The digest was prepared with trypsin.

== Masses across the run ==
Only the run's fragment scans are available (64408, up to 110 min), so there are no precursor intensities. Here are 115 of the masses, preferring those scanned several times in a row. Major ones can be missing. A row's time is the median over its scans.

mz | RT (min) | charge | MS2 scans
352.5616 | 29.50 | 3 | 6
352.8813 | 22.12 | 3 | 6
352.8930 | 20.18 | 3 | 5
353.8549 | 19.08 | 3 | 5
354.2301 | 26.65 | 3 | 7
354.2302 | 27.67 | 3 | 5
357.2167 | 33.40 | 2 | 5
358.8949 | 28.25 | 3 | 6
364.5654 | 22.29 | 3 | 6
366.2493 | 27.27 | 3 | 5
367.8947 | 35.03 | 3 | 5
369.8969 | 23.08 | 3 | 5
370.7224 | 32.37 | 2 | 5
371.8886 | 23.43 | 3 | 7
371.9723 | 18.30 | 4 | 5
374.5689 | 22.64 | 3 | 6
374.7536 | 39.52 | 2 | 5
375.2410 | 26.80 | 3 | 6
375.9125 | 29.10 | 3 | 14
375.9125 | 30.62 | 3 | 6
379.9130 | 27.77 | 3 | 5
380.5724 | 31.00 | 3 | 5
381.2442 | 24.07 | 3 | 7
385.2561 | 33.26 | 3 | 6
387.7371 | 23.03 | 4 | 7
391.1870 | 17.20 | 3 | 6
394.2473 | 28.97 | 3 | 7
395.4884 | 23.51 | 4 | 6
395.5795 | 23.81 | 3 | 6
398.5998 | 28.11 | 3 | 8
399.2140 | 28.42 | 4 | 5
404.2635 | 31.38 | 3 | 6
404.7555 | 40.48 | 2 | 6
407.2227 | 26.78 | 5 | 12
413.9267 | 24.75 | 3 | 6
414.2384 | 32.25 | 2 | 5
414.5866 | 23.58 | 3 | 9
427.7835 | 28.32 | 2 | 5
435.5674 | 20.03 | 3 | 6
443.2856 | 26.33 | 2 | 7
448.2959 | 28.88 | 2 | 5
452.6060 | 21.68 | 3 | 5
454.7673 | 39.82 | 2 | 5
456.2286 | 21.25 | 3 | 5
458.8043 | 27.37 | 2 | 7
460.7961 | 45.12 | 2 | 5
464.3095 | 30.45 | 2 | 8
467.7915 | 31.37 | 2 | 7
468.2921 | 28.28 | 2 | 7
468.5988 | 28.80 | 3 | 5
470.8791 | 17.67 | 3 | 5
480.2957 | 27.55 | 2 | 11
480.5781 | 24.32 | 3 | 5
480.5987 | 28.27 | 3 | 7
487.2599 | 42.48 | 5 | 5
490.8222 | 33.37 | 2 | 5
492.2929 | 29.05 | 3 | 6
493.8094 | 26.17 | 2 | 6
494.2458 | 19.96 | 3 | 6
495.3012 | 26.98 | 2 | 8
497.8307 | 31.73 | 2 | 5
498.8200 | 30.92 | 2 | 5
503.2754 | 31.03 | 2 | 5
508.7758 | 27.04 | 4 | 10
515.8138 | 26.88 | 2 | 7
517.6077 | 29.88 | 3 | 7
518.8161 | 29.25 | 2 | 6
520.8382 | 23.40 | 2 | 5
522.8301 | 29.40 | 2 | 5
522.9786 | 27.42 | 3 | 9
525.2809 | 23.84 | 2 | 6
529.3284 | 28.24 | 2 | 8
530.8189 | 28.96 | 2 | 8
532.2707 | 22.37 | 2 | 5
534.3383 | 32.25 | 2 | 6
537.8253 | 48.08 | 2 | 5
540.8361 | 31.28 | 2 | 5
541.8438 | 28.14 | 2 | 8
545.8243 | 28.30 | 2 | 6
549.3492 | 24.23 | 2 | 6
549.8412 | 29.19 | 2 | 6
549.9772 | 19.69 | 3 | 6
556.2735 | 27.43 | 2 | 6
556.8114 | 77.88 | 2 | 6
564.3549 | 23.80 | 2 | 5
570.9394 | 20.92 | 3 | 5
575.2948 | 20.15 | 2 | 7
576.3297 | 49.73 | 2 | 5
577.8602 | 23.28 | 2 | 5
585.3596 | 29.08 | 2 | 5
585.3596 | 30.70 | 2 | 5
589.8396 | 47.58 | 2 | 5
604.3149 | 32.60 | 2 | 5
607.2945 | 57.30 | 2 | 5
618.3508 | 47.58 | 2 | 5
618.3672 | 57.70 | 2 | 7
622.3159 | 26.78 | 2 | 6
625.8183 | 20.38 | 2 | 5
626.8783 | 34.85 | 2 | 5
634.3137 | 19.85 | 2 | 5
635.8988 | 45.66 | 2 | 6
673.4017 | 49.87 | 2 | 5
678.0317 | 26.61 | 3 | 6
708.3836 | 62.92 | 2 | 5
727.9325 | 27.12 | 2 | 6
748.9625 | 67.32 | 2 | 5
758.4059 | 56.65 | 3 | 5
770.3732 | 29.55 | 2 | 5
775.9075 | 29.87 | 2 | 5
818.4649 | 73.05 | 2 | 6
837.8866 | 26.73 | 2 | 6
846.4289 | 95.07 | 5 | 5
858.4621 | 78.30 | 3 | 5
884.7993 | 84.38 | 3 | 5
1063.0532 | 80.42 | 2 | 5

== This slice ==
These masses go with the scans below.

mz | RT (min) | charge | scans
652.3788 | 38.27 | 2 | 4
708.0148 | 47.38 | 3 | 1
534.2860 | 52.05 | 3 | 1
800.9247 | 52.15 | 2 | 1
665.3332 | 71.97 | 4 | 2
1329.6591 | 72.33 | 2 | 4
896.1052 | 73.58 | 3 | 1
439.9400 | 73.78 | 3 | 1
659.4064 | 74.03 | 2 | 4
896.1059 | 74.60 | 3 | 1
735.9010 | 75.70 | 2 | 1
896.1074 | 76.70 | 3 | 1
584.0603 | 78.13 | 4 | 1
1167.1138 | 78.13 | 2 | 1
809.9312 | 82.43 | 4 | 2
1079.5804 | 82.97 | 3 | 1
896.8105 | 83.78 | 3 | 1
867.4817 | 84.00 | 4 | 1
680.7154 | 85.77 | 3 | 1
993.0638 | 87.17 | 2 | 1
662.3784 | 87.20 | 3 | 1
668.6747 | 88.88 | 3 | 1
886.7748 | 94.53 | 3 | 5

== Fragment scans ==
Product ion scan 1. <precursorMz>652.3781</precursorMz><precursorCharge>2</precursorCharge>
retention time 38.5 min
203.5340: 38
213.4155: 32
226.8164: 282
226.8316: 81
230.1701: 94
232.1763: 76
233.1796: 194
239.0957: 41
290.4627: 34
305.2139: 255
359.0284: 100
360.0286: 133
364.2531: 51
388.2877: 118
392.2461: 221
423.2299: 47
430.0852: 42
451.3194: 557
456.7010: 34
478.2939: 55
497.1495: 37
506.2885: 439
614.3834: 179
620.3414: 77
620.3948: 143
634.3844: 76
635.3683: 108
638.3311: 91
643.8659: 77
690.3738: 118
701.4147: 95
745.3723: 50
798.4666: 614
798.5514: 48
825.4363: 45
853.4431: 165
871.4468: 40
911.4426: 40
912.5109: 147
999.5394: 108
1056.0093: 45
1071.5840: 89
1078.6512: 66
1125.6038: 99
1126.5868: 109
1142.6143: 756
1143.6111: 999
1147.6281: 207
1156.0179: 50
Assignment: no confident match

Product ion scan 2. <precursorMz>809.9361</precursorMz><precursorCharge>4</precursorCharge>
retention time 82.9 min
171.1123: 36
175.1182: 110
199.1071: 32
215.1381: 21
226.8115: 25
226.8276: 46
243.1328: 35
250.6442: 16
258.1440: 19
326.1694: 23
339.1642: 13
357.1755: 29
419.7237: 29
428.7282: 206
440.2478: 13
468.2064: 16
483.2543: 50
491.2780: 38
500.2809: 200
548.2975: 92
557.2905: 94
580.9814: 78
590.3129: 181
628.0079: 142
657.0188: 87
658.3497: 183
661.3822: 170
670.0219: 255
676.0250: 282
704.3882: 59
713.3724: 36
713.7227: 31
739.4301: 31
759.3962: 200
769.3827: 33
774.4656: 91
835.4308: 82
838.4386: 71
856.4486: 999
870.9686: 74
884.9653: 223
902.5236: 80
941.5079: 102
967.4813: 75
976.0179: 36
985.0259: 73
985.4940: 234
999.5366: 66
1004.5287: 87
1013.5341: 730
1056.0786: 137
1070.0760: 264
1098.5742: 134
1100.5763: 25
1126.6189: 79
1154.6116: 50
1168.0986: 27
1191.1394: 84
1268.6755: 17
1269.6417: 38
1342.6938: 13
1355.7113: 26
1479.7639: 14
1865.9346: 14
Assignment: (tmtpro)-GEGILQHDDRPFVISGILEPTGTPLDR
Certainty: firm, 99%
Not ruled out: none found
Labelled peaks: y1 at 175.1182, y4 at 500.2809, y4²⁺ at 250.6442, y6 at 658.3497, y7 at 759.3962, y8 at 856.4486, y8²⁺ at 428.7282, y9 at 985.4940, y10 at 1098.5742, y12 at 1268.6755, y13 at 1355.7113, y21²⁺ at 1168.0986, b2 at 491.2780, b3 at 548.2975, b4 at 661.3822, b5 at 774.4656, b6 at 902.5236, b8 at 1154.6116, b9 at 1269.6417, b10²⁺ at 713.3724, b12²⁺ at 835.4308, b12³⁺ at 557.2905, b13²⁺ at 884.9653, b13³⁺ at 590.3129, b14²⁺ at 941.5079, b14³⁺ at 628.0079, b15²⁺ at 985.0259, b15³⁺ at 657.0188, b16²⁺ at 1013.5341, b16³⁺ at 676.0250, b17²⁺ at 1070.0760, b17³⁺ at 713.7227, b18²⁺ at 1126.6189, b19²⁺ at 1191.1394, y4-NH3 at 483.2543, y8-H2O at 838.4386, y8-H2O²⁺ at 419.7237, y9-H2O at 967.4813, b15-H2O²⁺ at 976.0179, b16-H2O²⁺ at 1004.5287, GI internal at 171.1123, PT internal at 199.1071, LE-CO internal at 215.1381, LE internal at 243.1328, ISG internal at 258.1440, PLD internal at 326.1694, PTGT internal at 357.1755

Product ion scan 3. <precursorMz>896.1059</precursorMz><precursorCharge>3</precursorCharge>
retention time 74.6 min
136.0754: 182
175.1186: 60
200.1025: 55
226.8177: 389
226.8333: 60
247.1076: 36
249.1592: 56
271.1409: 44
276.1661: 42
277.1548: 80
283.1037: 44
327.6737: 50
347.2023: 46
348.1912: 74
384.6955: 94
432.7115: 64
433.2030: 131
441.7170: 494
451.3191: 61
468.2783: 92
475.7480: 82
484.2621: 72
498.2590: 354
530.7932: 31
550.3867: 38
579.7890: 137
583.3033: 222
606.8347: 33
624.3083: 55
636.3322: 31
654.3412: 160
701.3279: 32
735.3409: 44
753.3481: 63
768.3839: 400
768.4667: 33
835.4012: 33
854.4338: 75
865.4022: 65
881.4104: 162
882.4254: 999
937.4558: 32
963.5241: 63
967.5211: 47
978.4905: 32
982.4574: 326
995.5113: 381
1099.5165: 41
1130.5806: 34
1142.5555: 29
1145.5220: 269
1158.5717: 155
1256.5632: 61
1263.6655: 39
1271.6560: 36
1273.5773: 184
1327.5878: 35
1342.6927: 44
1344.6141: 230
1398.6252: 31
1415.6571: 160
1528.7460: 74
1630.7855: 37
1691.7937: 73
Assignment: (tmtpro)-YDANNIYLAAQYTQT(fo)YNATR
Certainty: good, 90%
Not ruled out: none found
Labelled peaks: y1 at 175.1186, y2 at 276.1661, y3 at 347.2023, y5 at 624.3083, y6 at 753.3481, y7 at 881.4104, y8 at 982.4574, y9 at 1145.5220, y10 at 1273.5773, y11 at 1344.6141, y12 at 1415.6571, y13 at 1528.7460, y14 at 1691.7937, b1 at 468.2783, b2 at 583.3033, b3 at 654.3412, b4 at 768.3839, b5 at 882.4254, b6 at 995.5113, b7 at 1158.5717, b8 at 1271.6560, b9 at 1342.6927, y6-H2O at 735.3409, y11-NH3 at 1327.5878, y12-NH3 at 1398.6252, b3-H2O at 636.3322, b5-NH3 at 865.4022, b6-NH3 at 978.4905, a5 at 854.4338, a6 at 967.5211, a7 at 1130.5806, AQ internal at 200.1025, IY-CO internal at 249.1592, AAQ internal at 271.1409, IY internal at 277.1548, YLA internal at 348.1912, imm Y at 136.0754

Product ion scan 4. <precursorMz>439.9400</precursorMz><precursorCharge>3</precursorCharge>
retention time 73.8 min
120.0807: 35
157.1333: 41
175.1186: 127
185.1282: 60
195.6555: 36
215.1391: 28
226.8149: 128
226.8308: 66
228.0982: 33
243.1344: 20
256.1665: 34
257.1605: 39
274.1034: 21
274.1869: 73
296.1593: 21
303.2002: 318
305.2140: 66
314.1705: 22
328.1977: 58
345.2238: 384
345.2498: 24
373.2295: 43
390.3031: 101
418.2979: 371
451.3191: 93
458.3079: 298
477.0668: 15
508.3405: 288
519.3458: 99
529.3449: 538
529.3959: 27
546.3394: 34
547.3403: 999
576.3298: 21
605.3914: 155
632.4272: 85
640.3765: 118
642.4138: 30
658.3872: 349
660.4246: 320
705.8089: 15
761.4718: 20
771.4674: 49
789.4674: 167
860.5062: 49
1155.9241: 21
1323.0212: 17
Assignment: (tmtpro)-IEIEAIAVR
Certainty: fair, 65%
Not ruled out: (tmtpro)-LEIEAIAVR - speculative, 35%
These differ only by I and L, which have the same mass.
Labelled peaks, assuming the first: y1 at 175.1186, y2 at 274.1869, y3 at 345.2238, y4 at 458.3079, y5 at 529.3449, y6 at 658.3872, y7 at 771.4674, b1 at 418.2979, b2 at 547.3403, b3 at 660.4246, b4 at 789.4674, b5 at 860.5062, y2-NH3 at 257.1605, y3-NH3 at 328.1977, y6-H2O at 640.3765, b3-H2O at 642.4138, a1 at 390.3031, a2 at 519.3458, a3 at 632.4272, a4 at 761.4718, AI-CO internal at 157.1333, AI internal at 185.1282, EI-CO internal at 215.1391, EI internal at 243.1344, AIA internal at 256.1665, IEA-H2O internal at 296.1593, IEA internal at 314.1705, intact tag at 305.2140

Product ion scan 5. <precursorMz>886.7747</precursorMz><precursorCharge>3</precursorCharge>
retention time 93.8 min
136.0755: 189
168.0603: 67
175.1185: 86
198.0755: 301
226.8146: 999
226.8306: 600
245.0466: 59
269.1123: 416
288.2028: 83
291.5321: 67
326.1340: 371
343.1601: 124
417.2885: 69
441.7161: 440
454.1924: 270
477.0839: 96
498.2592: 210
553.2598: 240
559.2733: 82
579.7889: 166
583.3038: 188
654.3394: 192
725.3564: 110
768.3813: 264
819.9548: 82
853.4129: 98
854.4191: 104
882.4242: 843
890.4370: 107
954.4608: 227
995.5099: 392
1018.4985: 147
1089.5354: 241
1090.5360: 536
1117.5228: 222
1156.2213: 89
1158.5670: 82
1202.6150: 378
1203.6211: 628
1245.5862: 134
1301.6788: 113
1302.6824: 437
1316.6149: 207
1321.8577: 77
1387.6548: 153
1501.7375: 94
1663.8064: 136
Compared with scan 3, this peptide measures about 27.99 Da lighter. Shared peaks include scan 3's b2, b3, b4, b5, b6, b7 and y1. Shifted by that mass: scan 3's y6 to 725.3564, y7 to 853.4129, y8 to 954.4608, y9 to 1117.5228, y10 to 1245.5862.
Assignment: (tmtpro)-YDANNIYLAAQYTQTYNATR
Certainty: firm, 99%
Not ruled out: none found
Labelled peaks: y1 at 175.1185, y6 at 725.3564, y7 at 853.4129, y8 at 954.4608, y9 at 1117.5228, y10 at 1245.5862, y11 at 1316.6149, y12 at 1387.6548, y14 at 1663.8064, b2 at 583.3038, b3 at 654.3394, b4 at 768.3813, b5 at 882.4242, b6 at 995.5099, b7 at 1158.5670, imm Y at 136.0755, y7 isotope at 854.4191

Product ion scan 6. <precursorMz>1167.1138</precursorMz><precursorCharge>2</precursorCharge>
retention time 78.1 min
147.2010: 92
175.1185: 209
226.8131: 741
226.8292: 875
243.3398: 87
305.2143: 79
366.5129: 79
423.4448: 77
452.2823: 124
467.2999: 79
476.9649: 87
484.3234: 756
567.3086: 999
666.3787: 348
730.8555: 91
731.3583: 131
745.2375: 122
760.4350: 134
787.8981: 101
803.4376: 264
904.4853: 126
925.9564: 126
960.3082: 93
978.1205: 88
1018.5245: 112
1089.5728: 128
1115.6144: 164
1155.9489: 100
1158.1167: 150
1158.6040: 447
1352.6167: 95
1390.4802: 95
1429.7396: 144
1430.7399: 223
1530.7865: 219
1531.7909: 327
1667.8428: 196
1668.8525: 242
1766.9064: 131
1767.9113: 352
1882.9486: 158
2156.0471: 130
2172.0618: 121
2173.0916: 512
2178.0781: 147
Assignment: (tmtpro)-FDVHTNAEQNLFEPIVR
Certainty: firm, 99%
Not ruled out: none found
Labelled peaks: y1 at 175.1185, y4 at 484.3234, y6 at 760.4350, y9 at 1115.6144, y12 at 1429.7396, y13 at 1530.7865, y14 at 1667.8428, y15 at 1766.9064, b1 at 452.2823, b2 at 567.3086, b3 at 666.3787, b4 at 803.4376, b5 at 904.4853, b6 at 1018.5245, b7 at 1089.5728, b10²⁺ at 730.8555, y4-NH3 at 467.2999, precursor-H2O²⁺ at 1158.1167, precursor-NH3²⁺ at 1158.6040, intact tag at 305.2143, b10²⁺ isotope at 731.3583, y12 isotope at 1430.7399, y13 isotope at 1531.7909, y14 isotope at 1668.8525

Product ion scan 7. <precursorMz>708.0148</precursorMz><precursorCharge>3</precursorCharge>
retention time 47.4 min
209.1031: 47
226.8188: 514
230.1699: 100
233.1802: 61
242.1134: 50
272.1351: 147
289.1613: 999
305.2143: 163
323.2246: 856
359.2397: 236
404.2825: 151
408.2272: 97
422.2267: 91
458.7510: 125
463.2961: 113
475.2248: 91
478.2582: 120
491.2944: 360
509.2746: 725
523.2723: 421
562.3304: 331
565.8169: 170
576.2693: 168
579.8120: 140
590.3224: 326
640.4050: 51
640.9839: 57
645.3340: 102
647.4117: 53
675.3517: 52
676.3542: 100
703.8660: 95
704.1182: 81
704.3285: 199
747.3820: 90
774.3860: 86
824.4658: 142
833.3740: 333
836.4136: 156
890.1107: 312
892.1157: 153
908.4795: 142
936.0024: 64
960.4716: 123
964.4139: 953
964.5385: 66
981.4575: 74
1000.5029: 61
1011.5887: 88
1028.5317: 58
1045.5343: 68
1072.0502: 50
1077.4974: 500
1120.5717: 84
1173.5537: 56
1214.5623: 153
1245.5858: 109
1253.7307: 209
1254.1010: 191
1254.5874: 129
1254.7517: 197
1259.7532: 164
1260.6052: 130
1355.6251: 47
Assignment: (tmtpro)-TTGWSAHIMEQTADNR
Certainty: firm, 99%
Not ruled out: none found
Labelled peaks: y2 at 289.1613, y4 at 475.2248, y5 at 576.2693, y6 at 704.3285, y7 at 833.3740, y8 at 964.4139, y9 at 1077.4974, y10 at 1214.5623, b6 at 908.4795, b7 at 1045.5343, b7²⁺ at 523.2723, b8²⁺ at 579.8120, b9²⁺ at 645.3340, y2-NH3 at 272.1351, intact tag at 305.2143

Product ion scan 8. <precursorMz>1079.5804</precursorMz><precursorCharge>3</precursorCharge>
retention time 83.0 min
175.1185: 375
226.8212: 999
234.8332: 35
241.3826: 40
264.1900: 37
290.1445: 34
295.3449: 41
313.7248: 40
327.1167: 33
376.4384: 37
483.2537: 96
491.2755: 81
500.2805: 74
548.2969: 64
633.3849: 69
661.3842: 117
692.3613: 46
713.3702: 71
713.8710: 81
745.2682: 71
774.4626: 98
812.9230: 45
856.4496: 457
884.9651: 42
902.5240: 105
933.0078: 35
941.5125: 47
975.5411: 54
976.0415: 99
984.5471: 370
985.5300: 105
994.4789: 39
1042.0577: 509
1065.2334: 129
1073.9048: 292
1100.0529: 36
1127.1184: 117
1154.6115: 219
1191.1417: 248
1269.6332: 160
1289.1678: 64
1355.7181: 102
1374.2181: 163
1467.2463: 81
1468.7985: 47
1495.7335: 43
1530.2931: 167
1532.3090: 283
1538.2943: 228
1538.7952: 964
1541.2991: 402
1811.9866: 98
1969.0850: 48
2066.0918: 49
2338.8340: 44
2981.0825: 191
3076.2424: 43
Same neutral mass as scan 2, in a different charge state and at about the same time. The peaks in common include that scan's b10²⁺, b13²⁺, b14²⁺, b19²⁺, y1, y4, y8 and y13.
Assignment: (tmtpro)-GEGILQHDDRPFVISGILEPTGTPLDR
Certainty: firm, 99%
Not ruled out: none found
Labelled peaks: y1 at 175.1185, y2 at 290.1445, y4 at 500.2805, y8 at 856.4496, y13 at 1355.7181, y14 at 1468.7985, y17 at 1811.9866, y18²⁺ at 984.5471, y19²⁺ at 1042.0577, b2 at 491.2755, b3 at 548.2969, b4 at 661.3842, b5 at 774.4626, b6 at 902.5240, b8 at 1154.6115, b9 at 1269.6332, b10²⁺ at 713.3702, b13²⁺ at 884.9651, b14²⁺ at 941.5125, b19²⁺ at 1191.1417, y4-NH3 at 483.2537, y18-H2O²⁺ at 975.5411, y18-NH3²⁺ at 976.0415, y19-NH3 at 2066.0918, a4 at 633.3849, precursor-NH3³⁺ at 1073.9048, b10²⁺ isotope at 713.8710

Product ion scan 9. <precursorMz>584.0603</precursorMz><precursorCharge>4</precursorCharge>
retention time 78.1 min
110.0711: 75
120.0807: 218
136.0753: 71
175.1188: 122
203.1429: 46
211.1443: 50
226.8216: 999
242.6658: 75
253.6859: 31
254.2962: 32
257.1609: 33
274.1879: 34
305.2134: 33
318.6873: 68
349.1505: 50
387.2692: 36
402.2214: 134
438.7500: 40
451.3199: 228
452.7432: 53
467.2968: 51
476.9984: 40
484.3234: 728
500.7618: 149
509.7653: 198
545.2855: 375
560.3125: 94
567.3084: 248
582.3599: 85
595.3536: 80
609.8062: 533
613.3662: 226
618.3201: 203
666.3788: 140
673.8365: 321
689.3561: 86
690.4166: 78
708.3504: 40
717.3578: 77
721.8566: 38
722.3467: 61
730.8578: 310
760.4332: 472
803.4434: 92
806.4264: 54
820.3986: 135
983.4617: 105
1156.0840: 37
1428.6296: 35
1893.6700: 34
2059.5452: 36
The same neutral mass as scan 6, at another charge and at about the same time. Recurring here: scan 6's b2, b3, b4, b10²⁺, y1, y4 and y6.
Assignment: (tmtpro)-FDVHTNAEQNLFEPIVR
Certainty: firm, 99%
Not ruled out: none found
Labelled peaks: y1 at 175.1188, y2 at 274.1879, y3 at 387.2692, y4 at 484.3234, y4²⁺ at 242.6658, y5 at 613.3662, y6 at 760.4332, b2 at 567.3084, b3 at 666.3788, b4 at 803.4434, b4²⁺ at 402.2214, b5²⁺ at 452.7432, b6²⁺ at 509.7653, b7²⁺ at 545.2855, b8²⁺ at 609.8062, b9²⁺ at 673.8365, b10²⁺ at 730.8578, y2-NH3 at 257.1609, y4-NH3 at 467.2968, y5-H2O at 595.3536, b6-H2O²⁺ at 500.7618, b10-H2O²⁺ at 721.8566, b10-NH3²⁺ at 722.3467, PI internal at 211.1443, imm H at 110.0711, imm F at 120.0807, intact tag at 305.2134

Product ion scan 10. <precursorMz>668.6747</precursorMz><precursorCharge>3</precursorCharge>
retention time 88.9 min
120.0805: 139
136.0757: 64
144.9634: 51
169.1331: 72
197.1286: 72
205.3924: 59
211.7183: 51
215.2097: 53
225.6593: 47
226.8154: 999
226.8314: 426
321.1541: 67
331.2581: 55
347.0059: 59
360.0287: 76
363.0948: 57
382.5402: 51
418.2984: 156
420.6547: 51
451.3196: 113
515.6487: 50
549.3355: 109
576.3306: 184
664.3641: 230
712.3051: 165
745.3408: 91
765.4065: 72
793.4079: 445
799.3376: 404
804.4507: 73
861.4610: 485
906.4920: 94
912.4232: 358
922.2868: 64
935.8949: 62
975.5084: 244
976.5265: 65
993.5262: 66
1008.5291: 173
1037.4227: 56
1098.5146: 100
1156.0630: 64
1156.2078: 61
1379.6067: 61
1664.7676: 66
Assignment: (tmtpro)-IMDELSVISC(cam)DVYR
Certainty: firm, 99%
Not ruled out: none found
Labelled peaks: y5 at 712.3051, y6 at 799.3376, y7 at 912.4232, y9 at 1098.5146, b1 at 418.2984, b2 at 549.3355, b3 at 664.3641, b4 at 793.4079, b5 at 906.4920, b6 at 993.5262, y2-NH3 at 321.1541, b6-H2O at 975.5084, a4 at 765.4065, SC(cam)D internal at 363.0948, imm Y at 136.0757

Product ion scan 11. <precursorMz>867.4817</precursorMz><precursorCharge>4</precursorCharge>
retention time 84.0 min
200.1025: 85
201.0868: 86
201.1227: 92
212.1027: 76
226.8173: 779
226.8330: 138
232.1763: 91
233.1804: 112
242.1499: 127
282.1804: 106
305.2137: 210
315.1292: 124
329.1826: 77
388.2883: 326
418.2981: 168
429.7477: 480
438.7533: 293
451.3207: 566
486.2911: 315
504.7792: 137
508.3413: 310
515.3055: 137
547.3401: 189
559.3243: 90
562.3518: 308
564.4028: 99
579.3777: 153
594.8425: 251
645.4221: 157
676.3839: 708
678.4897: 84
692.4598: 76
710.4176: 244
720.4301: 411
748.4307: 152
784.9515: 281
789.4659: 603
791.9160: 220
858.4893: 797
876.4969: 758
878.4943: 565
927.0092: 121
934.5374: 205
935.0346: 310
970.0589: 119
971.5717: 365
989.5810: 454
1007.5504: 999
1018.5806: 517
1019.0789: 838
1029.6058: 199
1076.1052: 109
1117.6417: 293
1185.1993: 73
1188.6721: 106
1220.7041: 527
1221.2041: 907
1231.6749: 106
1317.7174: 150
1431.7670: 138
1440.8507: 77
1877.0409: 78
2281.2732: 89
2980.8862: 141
Assignment: (tmtpro)-LEEISIQAENPAIWEK(tmtpro)PAEMQK(tmtpro)
Certainty: firm, 99%
Not ruled out: none found
Labelled peaks: y1 at 451.3207, y2 at 579.3777, y3 at 710.4176, y6 at 1007.5504, y7²⁺ at 720.4301, y8²⁺ at 784.9515, y10²⁺ at 934.5374, y11²⁺ at 970.0589, y12²⁺ at 1018.5806, b1 at 418.2981, b2 at 547.3401, b3 at 676.3839, b4 at 789.4659, b5 at 876.4969, b6 at 989.5810, b7 at 1117.6417, b8 at 1188.6721, b9 at 1317.7174, b10 at 1431.7670, y2-NH3 at 562.3518, b5-H2O at 858.4893, b6-H2O at 971.5717, QA internal at 200.1025, AE internal at 201.0868, IS internal at 201.1227, NP internal at 212.1027, IQ internal at 242.1499, PAI internal at 282.1804, AEN internal at 315.1292, SIQ internal at 329.1826, WEK(tmtpro) internal at 748.4307, PAIWEK(tmtpro) internal at 1029.6058, intact tag at 305.2137, y10²⁺ isotope at 935.0346, y12²⁺ isotope at 1019.0789

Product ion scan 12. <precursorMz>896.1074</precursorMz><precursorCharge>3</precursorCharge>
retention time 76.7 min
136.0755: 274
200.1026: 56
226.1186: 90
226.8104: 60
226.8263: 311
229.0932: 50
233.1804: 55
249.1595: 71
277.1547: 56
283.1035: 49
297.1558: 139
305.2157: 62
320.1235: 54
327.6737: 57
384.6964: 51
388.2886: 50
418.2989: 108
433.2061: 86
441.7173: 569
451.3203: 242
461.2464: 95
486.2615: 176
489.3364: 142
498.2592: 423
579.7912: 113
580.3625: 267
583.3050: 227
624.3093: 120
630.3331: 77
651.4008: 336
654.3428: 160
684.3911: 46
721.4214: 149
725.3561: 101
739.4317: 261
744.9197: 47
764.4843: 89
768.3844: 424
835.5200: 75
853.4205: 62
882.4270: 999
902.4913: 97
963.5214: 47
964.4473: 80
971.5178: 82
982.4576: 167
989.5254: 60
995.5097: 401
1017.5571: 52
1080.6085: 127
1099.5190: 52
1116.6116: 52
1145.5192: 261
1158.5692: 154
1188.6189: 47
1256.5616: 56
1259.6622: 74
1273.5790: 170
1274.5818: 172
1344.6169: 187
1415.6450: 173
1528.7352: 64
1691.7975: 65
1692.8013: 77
Same precursor as scan 3, but 2 min later. A modification may sit on another residue here, which would move the fragments between the two sites. The peaks in common include that scan's y5, y8, y9, y10, y11, y12, y13 and y14.
Assignment: (tmtpro)-YDANNIYLAAQYT(fo)QTYNATR
Certainty: good, 90%
Not ruled out: none found
Labelled peaks: y4 at 461.2464, y5 at 624.3093, y6 at 725.3561, y7 at 853.4205, y8 at 982.4576, y9 at 1145.5192, y10 at 1273.5790, y11 at 1344.6169, y12 at 1415.6450, y13 at 1528.7352, y14 at 1691.7975, b2 at 583.3050, b3 at 654.3428, b4 at 768.3844, b5 at 882.4270, b6 at 995.5097, b7 at 1158.5692, y8-H2O at 964.4473, y10-NH3 at 1256.5616, AQ internal at 200.1026, NN internal at 229.0932, IY-CO internal at 249.1595, IY internal at 277.1547, imm Y at 136.0755, intact tag at 305.2157, y10 isotope at 1274.5818, y14 isotope at 1692.8013

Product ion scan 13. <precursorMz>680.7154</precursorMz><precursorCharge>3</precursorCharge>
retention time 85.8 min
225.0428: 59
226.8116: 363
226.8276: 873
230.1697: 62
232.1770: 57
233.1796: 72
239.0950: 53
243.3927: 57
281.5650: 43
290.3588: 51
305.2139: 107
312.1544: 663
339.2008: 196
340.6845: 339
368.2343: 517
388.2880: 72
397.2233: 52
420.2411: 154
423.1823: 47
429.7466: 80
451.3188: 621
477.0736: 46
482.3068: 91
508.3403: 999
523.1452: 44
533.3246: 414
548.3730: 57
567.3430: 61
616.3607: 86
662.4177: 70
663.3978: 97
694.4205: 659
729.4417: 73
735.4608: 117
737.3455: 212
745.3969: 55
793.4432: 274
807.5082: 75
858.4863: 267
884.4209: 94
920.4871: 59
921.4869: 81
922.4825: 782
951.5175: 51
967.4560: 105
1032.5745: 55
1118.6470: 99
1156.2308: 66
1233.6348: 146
Assignment: (tmtpro)-DIM(ox)IEPVDIWGK(tmtpro)
Certainty: firm, 99%
Not ruled out: none found
Labelled peaks: y1 at 451.3188, y2 at 508.3403, y3 at 694.4205, y4 at 807.5082, y7 at 1118.6470, b1 at 420.2411, b2 at 533.3246, b4 at 793.4432, b5 at 922.4825, b8 at 1233.6348, y3-NH3²⁺ at 339.2008, b3-CH4SO at 616.3607, b4-CH4SO at 729.4417, b5-CH4SO at 858.4863, PVD internal at 312.1544, intact tag at 305.2139

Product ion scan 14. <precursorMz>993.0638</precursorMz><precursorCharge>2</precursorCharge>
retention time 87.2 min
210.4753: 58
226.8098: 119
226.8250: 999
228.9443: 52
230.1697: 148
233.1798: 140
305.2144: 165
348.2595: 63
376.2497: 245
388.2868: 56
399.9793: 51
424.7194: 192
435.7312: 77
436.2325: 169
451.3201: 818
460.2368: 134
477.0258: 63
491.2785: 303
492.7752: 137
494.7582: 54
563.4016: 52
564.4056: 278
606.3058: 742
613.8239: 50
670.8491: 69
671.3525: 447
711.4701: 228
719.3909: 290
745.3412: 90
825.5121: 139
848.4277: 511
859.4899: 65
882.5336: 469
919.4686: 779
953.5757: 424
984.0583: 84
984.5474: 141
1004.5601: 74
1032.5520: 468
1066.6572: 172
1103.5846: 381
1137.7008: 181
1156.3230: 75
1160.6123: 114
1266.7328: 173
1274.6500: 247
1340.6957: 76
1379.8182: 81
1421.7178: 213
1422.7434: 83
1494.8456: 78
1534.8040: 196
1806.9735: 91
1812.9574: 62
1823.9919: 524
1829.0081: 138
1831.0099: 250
Assignment: (tmtpro)-ADDIEALAGNFIK(tmtpro)
Certainty: firm, 99%
Not ruled out: none found
Labelled peaks: y1 at 451.3201, y2 at 564.4056, y3 at 711.4701, y4 at 825.5121, y5 at 882.5336, y6 at 953.5757, y7 at 1066.6572, y8 at 1137.7008, y9 at 1266.7328, y10 at 1379.8182, y11 at 1494.8456, b1 at 376.2497, b2 at 491.2785, b3 at 606.3058, b4 at 719.3909, b5 at 848.4277, b6 at 919.4686, b7 at 1032.5520, b8 at 1103.5846, b9 at 1160.6123, b10 at 1274.6500, b11 at 1421.7178, b12 at 1534.8040, a1 at 348.2595, a7 at 1004.5601, precursor-H2O²⁺ at 984.0583, precursor-NH3²⁺ at 984.5474, intact tag at 305.2144

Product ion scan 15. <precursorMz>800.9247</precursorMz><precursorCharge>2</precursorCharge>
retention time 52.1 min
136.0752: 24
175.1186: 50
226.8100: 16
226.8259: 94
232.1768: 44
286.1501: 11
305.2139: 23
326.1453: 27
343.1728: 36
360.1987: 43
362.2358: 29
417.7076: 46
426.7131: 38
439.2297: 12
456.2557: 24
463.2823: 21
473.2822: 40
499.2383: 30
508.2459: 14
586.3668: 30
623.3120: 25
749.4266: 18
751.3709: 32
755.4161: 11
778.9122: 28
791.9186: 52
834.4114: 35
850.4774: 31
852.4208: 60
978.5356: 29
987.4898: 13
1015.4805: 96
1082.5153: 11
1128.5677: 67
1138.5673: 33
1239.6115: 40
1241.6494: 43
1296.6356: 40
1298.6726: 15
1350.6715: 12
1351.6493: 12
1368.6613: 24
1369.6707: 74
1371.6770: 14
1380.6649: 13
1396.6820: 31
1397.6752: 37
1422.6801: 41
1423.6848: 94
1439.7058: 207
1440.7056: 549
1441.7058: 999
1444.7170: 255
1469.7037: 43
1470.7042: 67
Assignment: (tmtpro)-GTC(cam)QTYILGQR
Certainty: firm, 99%
Not ruled out: none found
Labelled peaks: y1 at 175.1186, y3 at 360.1987, y4 at 473.2822, y5 at 586.3668, y6 at 749.4266, y7 at 850.4774, y8 at 978.5356, y9 at 1138.5673, y10 at 1239.6115, b1 at 362.2358, b2 at 463.2823, b3 at 623.3120, b4 at 751.3709, b5 at 852.4208, b6 at 1015.4805, b7 at 1128.5677, b8 at 1241.6494, b9 at 1298.6726, y2-NH3 at 286.1501, y3-NH3 at 343.1728, y4-NH3 at 456.2557, b5-H2O at 834.4114, a6 at 987.4898, precursor-H2O²⁺ at 791.9186, imm Y at 136.0752, intact tag at 305.2139

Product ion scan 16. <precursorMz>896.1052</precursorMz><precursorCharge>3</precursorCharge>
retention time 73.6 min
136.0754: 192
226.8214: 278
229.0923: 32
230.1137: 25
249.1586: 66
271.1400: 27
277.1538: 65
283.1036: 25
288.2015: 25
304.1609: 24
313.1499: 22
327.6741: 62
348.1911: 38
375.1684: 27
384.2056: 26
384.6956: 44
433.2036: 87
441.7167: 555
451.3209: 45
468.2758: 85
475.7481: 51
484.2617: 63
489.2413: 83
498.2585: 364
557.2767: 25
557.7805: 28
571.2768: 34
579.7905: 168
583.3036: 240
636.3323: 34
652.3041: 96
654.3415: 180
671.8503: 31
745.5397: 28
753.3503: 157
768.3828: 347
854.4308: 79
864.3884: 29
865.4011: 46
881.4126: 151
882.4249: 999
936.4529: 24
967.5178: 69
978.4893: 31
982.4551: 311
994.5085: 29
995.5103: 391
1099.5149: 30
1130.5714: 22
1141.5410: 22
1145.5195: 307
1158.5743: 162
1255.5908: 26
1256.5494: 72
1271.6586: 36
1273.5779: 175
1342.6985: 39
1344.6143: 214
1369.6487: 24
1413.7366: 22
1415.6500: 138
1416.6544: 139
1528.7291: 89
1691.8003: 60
Same precursor as scan 3. A modification may sit on another residue here, which would move the fragments between the two sites. Recurring here: scan 3's y7, y8, y9, y10, y11, y12, y13 and y14.
Assignment: (tmtpro)-YDANNIYLAAQYTQTYNAT(fo)R
Certainty: good, 85%
Not ruled out: something unlisted - speculative, 15%
Labelled peaks: y2 at 304.1609, y4 at 489.2413, y5 at 652.3041, y6 at 753.3503, y7 at 881.4126, y8 at 982.4551, y9 at 1145.5195, y10 at 1273.5779, y11 at 1344.6143, y12 at 1415.6500, y13 at 1528.7291, y14 at 1691.8003, b1 at 468.2758, b2 at 583.3036, b3 at 654.3415, b4 at 768.3828, b5 at 882.4249, b6 at 995.5103, b7 at 1158.5743, b8 at 1271.6586, b9 at 1342.6985, b10 at 1413.7366, y7-NH3 at 864.3884, y10-NH3 at 1256.5494, b3-H2O at 636.3323, b5-NH3 at 865.4011, b6-NH3 at 978.4893, b7-NH3 at 1141.5410, a5 at 854.4308, a6 at 967.5178, a7 at 1130.5714, NN internal at 229.0923, TQ internal at 230.1137, IY-CO internal at 249.1586, AAQ internal at 271.1400, IY internal at 277.1538, YLA internal at 348.1911, imm Y at 136.0754, y12 isotope at 1416.6544

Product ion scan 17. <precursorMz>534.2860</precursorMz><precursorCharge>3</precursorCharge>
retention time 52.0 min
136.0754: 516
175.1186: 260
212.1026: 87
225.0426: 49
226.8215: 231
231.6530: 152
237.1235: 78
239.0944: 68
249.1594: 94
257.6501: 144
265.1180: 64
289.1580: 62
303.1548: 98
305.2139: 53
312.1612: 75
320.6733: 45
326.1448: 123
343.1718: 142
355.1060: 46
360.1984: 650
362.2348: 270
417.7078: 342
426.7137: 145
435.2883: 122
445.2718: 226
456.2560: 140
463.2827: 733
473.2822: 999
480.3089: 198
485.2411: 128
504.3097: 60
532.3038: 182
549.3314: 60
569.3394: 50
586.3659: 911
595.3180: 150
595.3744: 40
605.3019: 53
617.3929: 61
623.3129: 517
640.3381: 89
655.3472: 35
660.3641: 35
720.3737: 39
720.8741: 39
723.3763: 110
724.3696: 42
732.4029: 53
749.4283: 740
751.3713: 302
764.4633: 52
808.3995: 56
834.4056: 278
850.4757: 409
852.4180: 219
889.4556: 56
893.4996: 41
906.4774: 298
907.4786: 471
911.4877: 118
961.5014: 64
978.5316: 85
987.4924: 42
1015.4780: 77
Same neutral mass as scan 15, in a different charge state and at about the same time. The peaks in common include that scan's b6, y1, y3, y4, y5, y6, y7 and y8.
Assignment: (tmtpro)-GTC(cam)QTYILGQR
Certainty: firm, 99%
Not ruled out: none found
Labelled peaks: y1 at 175.1186, y3 at 360.1984, y4 at 473.2822, y5 at 586.3659, y6 at 749.4283, y7 at 850.4757, y8 at 978.5316, b1 at 362.2348, b2 at 463.2827, b3 at 623.3129, b4 at 751.3713, b5 at 852.4180, b6 at 1015.4780, y3-NH3 at 343.1718, y4-NH3 at 456.2560, y5-NH3 at 569.3394, y6-NH3 at 732.4029, y8-NH3 at 961.5014, b2-H2O at 445.2718, b3-H2O at 605.3019, b5-H2O at 834.4056, a2 at 435.2883, a3 at 595.3180, a4 at 723.3763, a6 at 987.4924, TY-CO internal at 237.1235, TY internal at 265.1180, imm Y at 136.0754, intact tag at 305.2139

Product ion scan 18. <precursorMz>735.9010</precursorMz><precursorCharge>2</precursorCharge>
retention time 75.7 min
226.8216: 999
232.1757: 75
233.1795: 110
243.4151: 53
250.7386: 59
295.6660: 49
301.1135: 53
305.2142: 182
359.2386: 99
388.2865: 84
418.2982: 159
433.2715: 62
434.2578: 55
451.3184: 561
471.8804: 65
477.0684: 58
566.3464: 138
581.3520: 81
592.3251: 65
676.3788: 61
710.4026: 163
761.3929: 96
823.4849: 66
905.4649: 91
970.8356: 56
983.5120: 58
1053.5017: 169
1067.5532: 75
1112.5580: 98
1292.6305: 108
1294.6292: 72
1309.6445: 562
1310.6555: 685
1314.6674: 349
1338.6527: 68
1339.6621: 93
Assignment: (tmtpro)-LYELC(cam)EIAR
Certainty: firm, 99%
Not ruled out: none found
Labelled peaks: y3 at 359.2386, y6 at 761.3929, y8 at 1053.5017, b1 at 418.2982, b2 at 581.3520, b3 at 710.4026, b4 at 823.4849, b5 at 983.5120, b6 at 1112.5580, intact tag at 305.2142

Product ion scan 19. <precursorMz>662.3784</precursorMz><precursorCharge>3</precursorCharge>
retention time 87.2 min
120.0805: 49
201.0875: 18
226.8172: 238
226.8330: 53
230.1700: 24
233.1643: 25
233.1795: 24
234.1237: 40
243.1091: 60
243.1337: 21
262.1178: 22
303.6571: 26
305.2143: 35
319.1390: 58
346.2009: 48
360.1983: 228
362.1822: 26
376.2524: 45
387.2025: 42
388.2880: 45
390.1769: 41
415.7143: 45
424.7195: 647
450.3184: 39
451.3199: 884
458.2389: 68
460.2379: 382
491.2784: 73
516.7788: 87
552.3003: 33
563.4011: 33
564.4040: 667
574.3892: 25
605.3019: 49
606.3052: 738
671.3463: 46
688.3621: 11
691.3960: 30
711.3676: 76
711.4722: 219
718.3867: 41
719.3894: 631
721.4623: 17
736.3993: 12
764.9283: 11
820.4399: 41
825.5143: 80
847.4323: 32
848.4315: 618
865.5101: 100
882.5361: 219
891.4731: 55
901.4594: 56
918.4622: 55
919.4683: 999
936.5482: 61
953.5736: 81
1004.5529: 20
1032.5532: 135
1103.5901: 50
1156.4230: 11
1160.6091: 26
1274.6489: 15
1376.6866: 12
Same neutral mass as scan 14, in a different charge state and at about the same time. Recurring here: scan 14's b9, b10, y1, y2, y3, y4, y5 and y6.
Assignment: (tmtpro)-ADDIEALAGNFIK(tmtpro)
Certainty: firm, 99%
Not ruled out: none found
Labelled peaks: y1 at 451.3199, y2 at 564.4040, y3 at 711.4722, y4 at 825.5143, y5 at 882.5361, y6 at 953.5736, b1 at 376.2524, b2 at 491.2784, b3 at 606.3052, b4 at 719.3894, b5 at 848.4315, b6 at 919.4683, b7 at 1032.5532, b8 at 1103.5901, b9 at 1160.6091, b10 at 1274.6489, y5-NH3 at 865.5101, y6-NH3 at 936.5482, b6-H2O at 901.4594, a4 at 691.3960, a5 at 820.4399, a6 at 891.4731, a7 at 1004.5529, EA internal at 201.0875, NF-CO internal at 234.1237, AGN internal at 243.1091, IE internal at 243.1337, NF internal at 262.1178, GNF internal at 319.1390, AGNF internal at 390.1769, imm F at 120.0805, intact tag at 305.2143

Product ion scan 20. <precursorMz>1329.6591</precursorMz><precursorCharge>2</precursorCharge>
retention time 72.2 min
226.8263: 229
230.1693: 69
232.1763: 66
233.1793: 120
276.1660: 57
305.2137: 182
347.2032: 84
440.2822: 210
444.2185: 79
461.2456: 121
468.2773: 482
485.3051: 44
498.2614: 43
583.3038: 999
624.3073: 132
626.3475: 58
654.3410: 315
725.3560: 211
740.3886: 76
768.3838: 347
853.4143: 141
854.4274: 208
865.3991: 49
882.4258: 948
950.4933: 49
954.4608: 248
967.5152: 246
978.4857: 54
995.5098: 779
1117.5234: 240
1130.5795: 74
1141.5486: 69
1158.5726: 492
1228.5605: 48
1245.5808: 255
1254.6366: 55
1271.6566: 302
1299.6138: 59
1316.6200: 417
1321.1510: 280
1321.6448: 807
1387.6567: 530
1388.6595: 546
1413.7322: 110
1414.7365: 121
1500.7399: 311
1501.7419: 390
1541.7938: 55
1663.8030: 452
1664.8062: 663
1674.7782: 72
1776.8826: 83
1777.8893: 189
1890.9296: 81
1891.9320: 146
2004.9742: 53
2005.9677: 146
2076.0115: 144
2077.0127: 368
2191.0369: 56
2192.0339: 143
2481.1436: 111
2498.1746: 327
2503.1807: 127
The same neutral mass as scan 5, at another charge, but 22 min earlier. Recurring here: that scan's y6, y7, y8, y9, y10, y11, y12 and y14.
Assignment: (tmtpro)-YDANNIYLAAQYTQTYNATR
Certainty: firm, 99%
Not ruled out: none found
Labelled peaks: y2 at 276.1660, y3 at 347.2032, y4 at 461.2456, y5 at 624.3073, y6 at 725.3560, y7 at 853.4143, y8 at 954.4608, y9 at 1117.5234, y10 at 1245.5808, y11 at 1316.6200, y12 at 1387.6567, y13 at 1500.7399, y14 at 1663.8030, y15 at 1776.8826, y16 at 1890.9296, y17 at 2004.9742, y18 at 2076.0115, y19 at 2191.0369, b1 at 468.2773, b2 at 583.3038, b3 at 654.3410, b4 at 768.3838, b5 at 882.4258, b6 at 995.5098, b7 at 1158.5726, b8 at 1271.6566, b10 at 1413.7322, b11 at 1541.7938, y4-NH3 at 444.2185, y10-NH3 at 1228.5605, b5-NH3 at 865.3991, b6-NH3 at 978.4857, b7-NH3 at 1141.5486, b8-NH3 at 1254.6366, a1 at 440.2822, a3 at 626.3475, a4 at 740.3886, a5 at 854.4274, a6 at 967.5152, a7 at 1130.5795, precursor-NH3²⁺ at 1321.1510, intact tag at 305.2137, precursor-NH3²⁺ isotope at 1321.6448, y12 isotope at 1388.6595, b10 isotope at 1414.7365, y13 isotope at 1501.7419, y14 isotope at 1664.8062, y16 isotope at 1891.9320, y19 isotope at 2192.0339

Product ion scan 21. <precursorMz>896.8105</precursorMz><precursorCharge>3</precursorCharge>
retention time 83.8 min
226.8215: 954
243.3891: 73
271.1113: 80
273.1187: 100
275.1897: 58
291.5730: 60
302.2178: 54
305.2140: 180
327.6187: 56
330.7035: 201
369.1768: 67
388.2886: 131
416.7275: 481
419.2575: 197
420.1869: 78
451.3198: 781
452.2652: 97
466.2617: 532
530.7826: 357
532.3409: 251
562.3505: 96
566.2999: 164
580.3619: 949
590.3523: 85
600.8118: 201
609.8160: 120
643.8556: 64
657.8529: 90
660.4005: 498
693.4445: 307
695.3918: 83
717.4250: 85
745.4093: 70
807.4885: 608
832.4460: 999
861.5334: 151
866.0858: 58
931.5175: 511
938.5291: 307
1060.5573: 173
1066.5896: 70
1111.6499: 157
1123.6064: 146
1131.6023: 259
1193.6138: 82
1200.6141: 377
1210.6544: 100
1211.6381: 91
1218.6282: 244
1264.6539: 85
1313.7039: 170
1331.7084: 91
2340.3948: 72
Assignment: (tmtpro)-NIQGDVEASLFSGQMNIEK(tmtpro)
Certainty: firm, 99%
Not ruled out: none found
Labelled peaks: y1 at 451.3198, y2 at 580.3619, y3 at 693.4445, y4 at 807.4885, y5 at 938.5291, y6 at 1066.5896, y7 at 1123.6064, b1 at 419.2575, b2 at 532.3409, b3 at 660.4005, b4 at 717.4250, b5 at 832.4460, b6 at 931.5175, b7 at 1060.5573, b8 at 1131.6023, b9 at 1218.6282, b10 at 1331.7084, y2-H2O at 562.3505, y8-NH3 at 1193.6138, b9-H2O at 1200.6141, b10-H2O at 1313.7039, SGQ internal at 273.1187, FSGQ internal at 420.1869, intact tag at 305.2140

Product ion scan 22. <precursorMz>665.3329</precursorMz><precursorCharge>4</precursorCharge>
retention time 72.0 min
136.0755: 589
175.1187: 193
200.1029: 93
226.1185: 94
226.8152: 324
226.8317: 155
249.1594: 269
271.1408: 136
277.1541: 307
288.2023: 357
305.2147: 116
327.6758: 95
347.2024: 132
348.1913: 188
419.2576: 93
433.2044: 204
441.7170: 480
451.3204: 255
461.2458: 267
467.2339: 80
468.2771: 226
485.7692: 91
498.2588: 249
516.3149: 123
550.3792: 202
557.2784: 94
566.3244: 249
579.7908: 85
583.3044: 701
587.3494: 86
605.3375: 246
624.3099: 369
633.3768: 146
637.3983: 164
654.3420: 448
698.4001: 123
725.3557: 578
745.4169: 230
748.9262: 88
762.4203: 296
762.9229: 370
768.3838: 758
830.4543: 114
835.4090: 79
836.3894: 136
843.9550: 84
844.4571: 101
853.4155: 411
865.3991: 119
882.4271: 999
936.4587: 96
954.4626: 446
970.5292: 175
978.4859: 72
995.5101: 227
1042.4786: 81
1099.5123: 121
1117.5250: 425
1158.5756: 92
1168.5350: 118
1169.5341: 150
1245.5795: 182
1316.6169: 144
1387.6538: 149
The same neutral mass as scan 5, at another charge, but 22 min earlier. Shared peaks include scan 5's y1, y6, y7, y8, y9, y10, y11 and y12.
Assignment: (tmtpro)-YDANNIYLAAQYTQTYNATR
Certainty: firm, 99%
Not ruled out: none found
Labelled peaks: y1 at 175.1187, y3 at 347.2024, y4 at 461.2458, y5 at 624.3099, y6 at 725.3557, y7 at 853.4155, y8 at 954.4626, y9 at 1117.5250, y10 at 1245.5795, y11 at 1316.6169, y12 at 1387.6538, b1 at 468.2771, b2 at 583.3044, b3 at 654.3420, b4 at 768.3838, b5 at 882.4271, b6 at 995.5101, b7 at 1158.5756, y7-H2O at 835.4090, y7-NH3 at 836.3894, y8-H2O at 936.4587, y9-H2O at 1099.5123, b5-NH3 at 865.3991, b6-NH3 at 978.4859, AQ internal at 200.1029, IY-CO internal at 249.1594, AAQ internal at 271.1408, IY internal at 277.1541, YLA internal at 348.1913, imm Y at 136.0755, intact tag at 305.2147
Likely also present: (tmtpro)-NWIDK(tmtpro)EEYPQSAAIDLR (4+), giving y2 at 288.2023, y4 at 516.3149, y5 at 587.3494, b2 at 605.3375, y7 at 745.4169, y9 at 970.5292

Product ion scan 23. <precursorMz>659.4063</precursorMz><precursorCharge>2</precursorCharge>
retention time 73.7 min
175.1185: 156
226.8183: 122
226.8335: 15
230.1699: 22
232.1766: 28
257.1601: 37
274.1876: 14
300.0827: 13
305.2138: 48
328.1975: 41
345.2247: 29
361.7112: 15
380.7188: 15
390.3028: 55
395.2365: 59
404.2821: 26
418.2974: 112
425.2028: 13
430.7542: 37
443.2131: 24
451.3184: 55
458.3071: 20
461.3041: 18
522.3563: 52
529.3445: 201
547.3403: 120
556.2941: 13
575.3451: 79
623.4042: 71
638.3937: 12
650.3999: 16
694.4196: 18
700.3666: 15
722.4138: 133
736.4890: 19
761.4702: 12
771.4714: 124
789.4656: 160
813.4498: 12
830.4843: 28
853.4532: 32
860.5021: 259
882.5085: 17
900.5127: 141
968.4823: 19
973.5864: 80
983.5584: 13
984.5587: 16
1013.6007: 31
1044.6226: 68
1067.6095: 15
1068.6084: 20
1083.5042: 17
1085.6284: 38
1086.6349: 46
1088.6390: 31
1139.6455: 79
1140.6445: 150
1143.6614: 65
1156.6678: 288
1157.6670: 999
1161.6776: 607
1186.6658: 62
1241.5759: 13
Assignment: (tmtpro)-IEIEAIAVR
Certainty: fair, 65%
Not ruled out: (tmtpro)-LEIEAIAVR - speculative, 35%
These differ only by I and L, which have the same mass.
Labelled peaks, assuming the first: y1 at 175.1185, y2 at 274.1876, y3 at 345.2247, y4 at 458.3071, y5 at 529.3445, y7 at 771.4714, y8 at 900.5127, b1 at 418.2974, b2 at 547.3403, b4 at 789.4656, b5 at 860.5021, b6 at 973.5864, b7 at 1044.6226, y2-NH3 at 257.1601, y3-NH3 at 328.1975, y8-H2O at 882.5085, a1 at 390.3028, a4 at 761.4702, precursor-H2O²⁺ at 650.3999, EIEA internal at 443.2131, intact tag at 305.2138
Likely also present: (tmtpro)-VGNFMDDSAITAK(tmtpro) (3+), giving y1 at 451.3184, b2 at 461.3041, y2 at 522.3563, b3 at 575.3451, y3 at 623.4042, b4 at 722.4138, y4 at 736.4890, b5 at 853.4532, b6 at 968.4823, b7 at 1083.5042, b9 at 1241.5759

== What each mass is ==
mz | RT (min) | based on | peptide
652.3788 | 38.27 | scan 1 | unknown
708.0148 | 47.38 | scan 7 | (tmtpro)-TTGWSAHIMEQTADNR
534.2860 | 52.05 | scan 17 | (tmtpro)-GTC(cam)QTYILGQR
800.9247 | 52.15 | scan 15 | (tmtpro)-GTC(cam)QTYILGQR
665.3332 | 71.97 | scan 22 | (tmtpro)-YDANNIYLAAQYTQTYNATR
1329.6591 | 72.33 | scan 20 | (tmtpro)-YDANNIYLAAQYTQTYNATR
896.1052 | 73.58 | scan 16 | (tmtpro)-YDANNIYLAAQYTQTYNAT(fo)R
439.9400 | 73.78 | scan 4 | (tmtpro)-IEIEAIAVR (I or L uncertain)
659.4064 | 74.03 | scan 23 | (tmtpro)-IEIEAIAVR (I or L uncertain)
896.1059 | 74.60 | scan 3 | (tmtpro)-YDANNIYLAAQYTQT(fo)YNATR
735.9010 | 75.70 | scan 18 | (tmtpro)-LYELC(cam)EIAR
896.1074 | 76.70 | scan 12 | (tmtpro)-YDANNIYLAAQYT(fo)QTYNATR
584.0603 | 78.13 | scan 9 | (tmtpro)-FDVHTNAEQNLFEPIVR
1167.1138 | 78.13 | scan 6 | (tmtpro)-FDVHTNAEQNLFEPIVR
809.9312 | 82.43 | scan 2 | (tmtpro)-GEGILQHDDRPFVISGILEPTGTPLDR
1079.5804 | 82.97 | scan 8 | (tmtpro)-GEGILQHDDRPFVISGILEPTGTPLDR
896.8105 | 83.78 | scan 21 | (tmtpro)-NIQGDVEASLFSGQMNIEK(tmtpro)
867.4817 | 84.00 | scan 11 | (tmtpro)-LEEISIQAENPAIWEK(tmtpro)PAEMQK(tmtpro)
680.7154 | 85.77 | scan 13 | (tmtpro)-DIM(ox)IEPVDIWGK(tmtpro)
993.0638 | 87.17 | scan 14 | (tmtpro)-ADDIEALAGNFIK(tmtpro)
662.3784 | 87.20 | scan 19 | (tmtpro)-ADDIEALAGNFIK(tmtpro)
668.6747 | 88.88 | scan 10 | (tmtpro)-IMDELSVISC(cam)DVYR
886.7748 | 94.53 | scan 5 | (tmtpro)-YDANNIYLAAQYTQTYNATR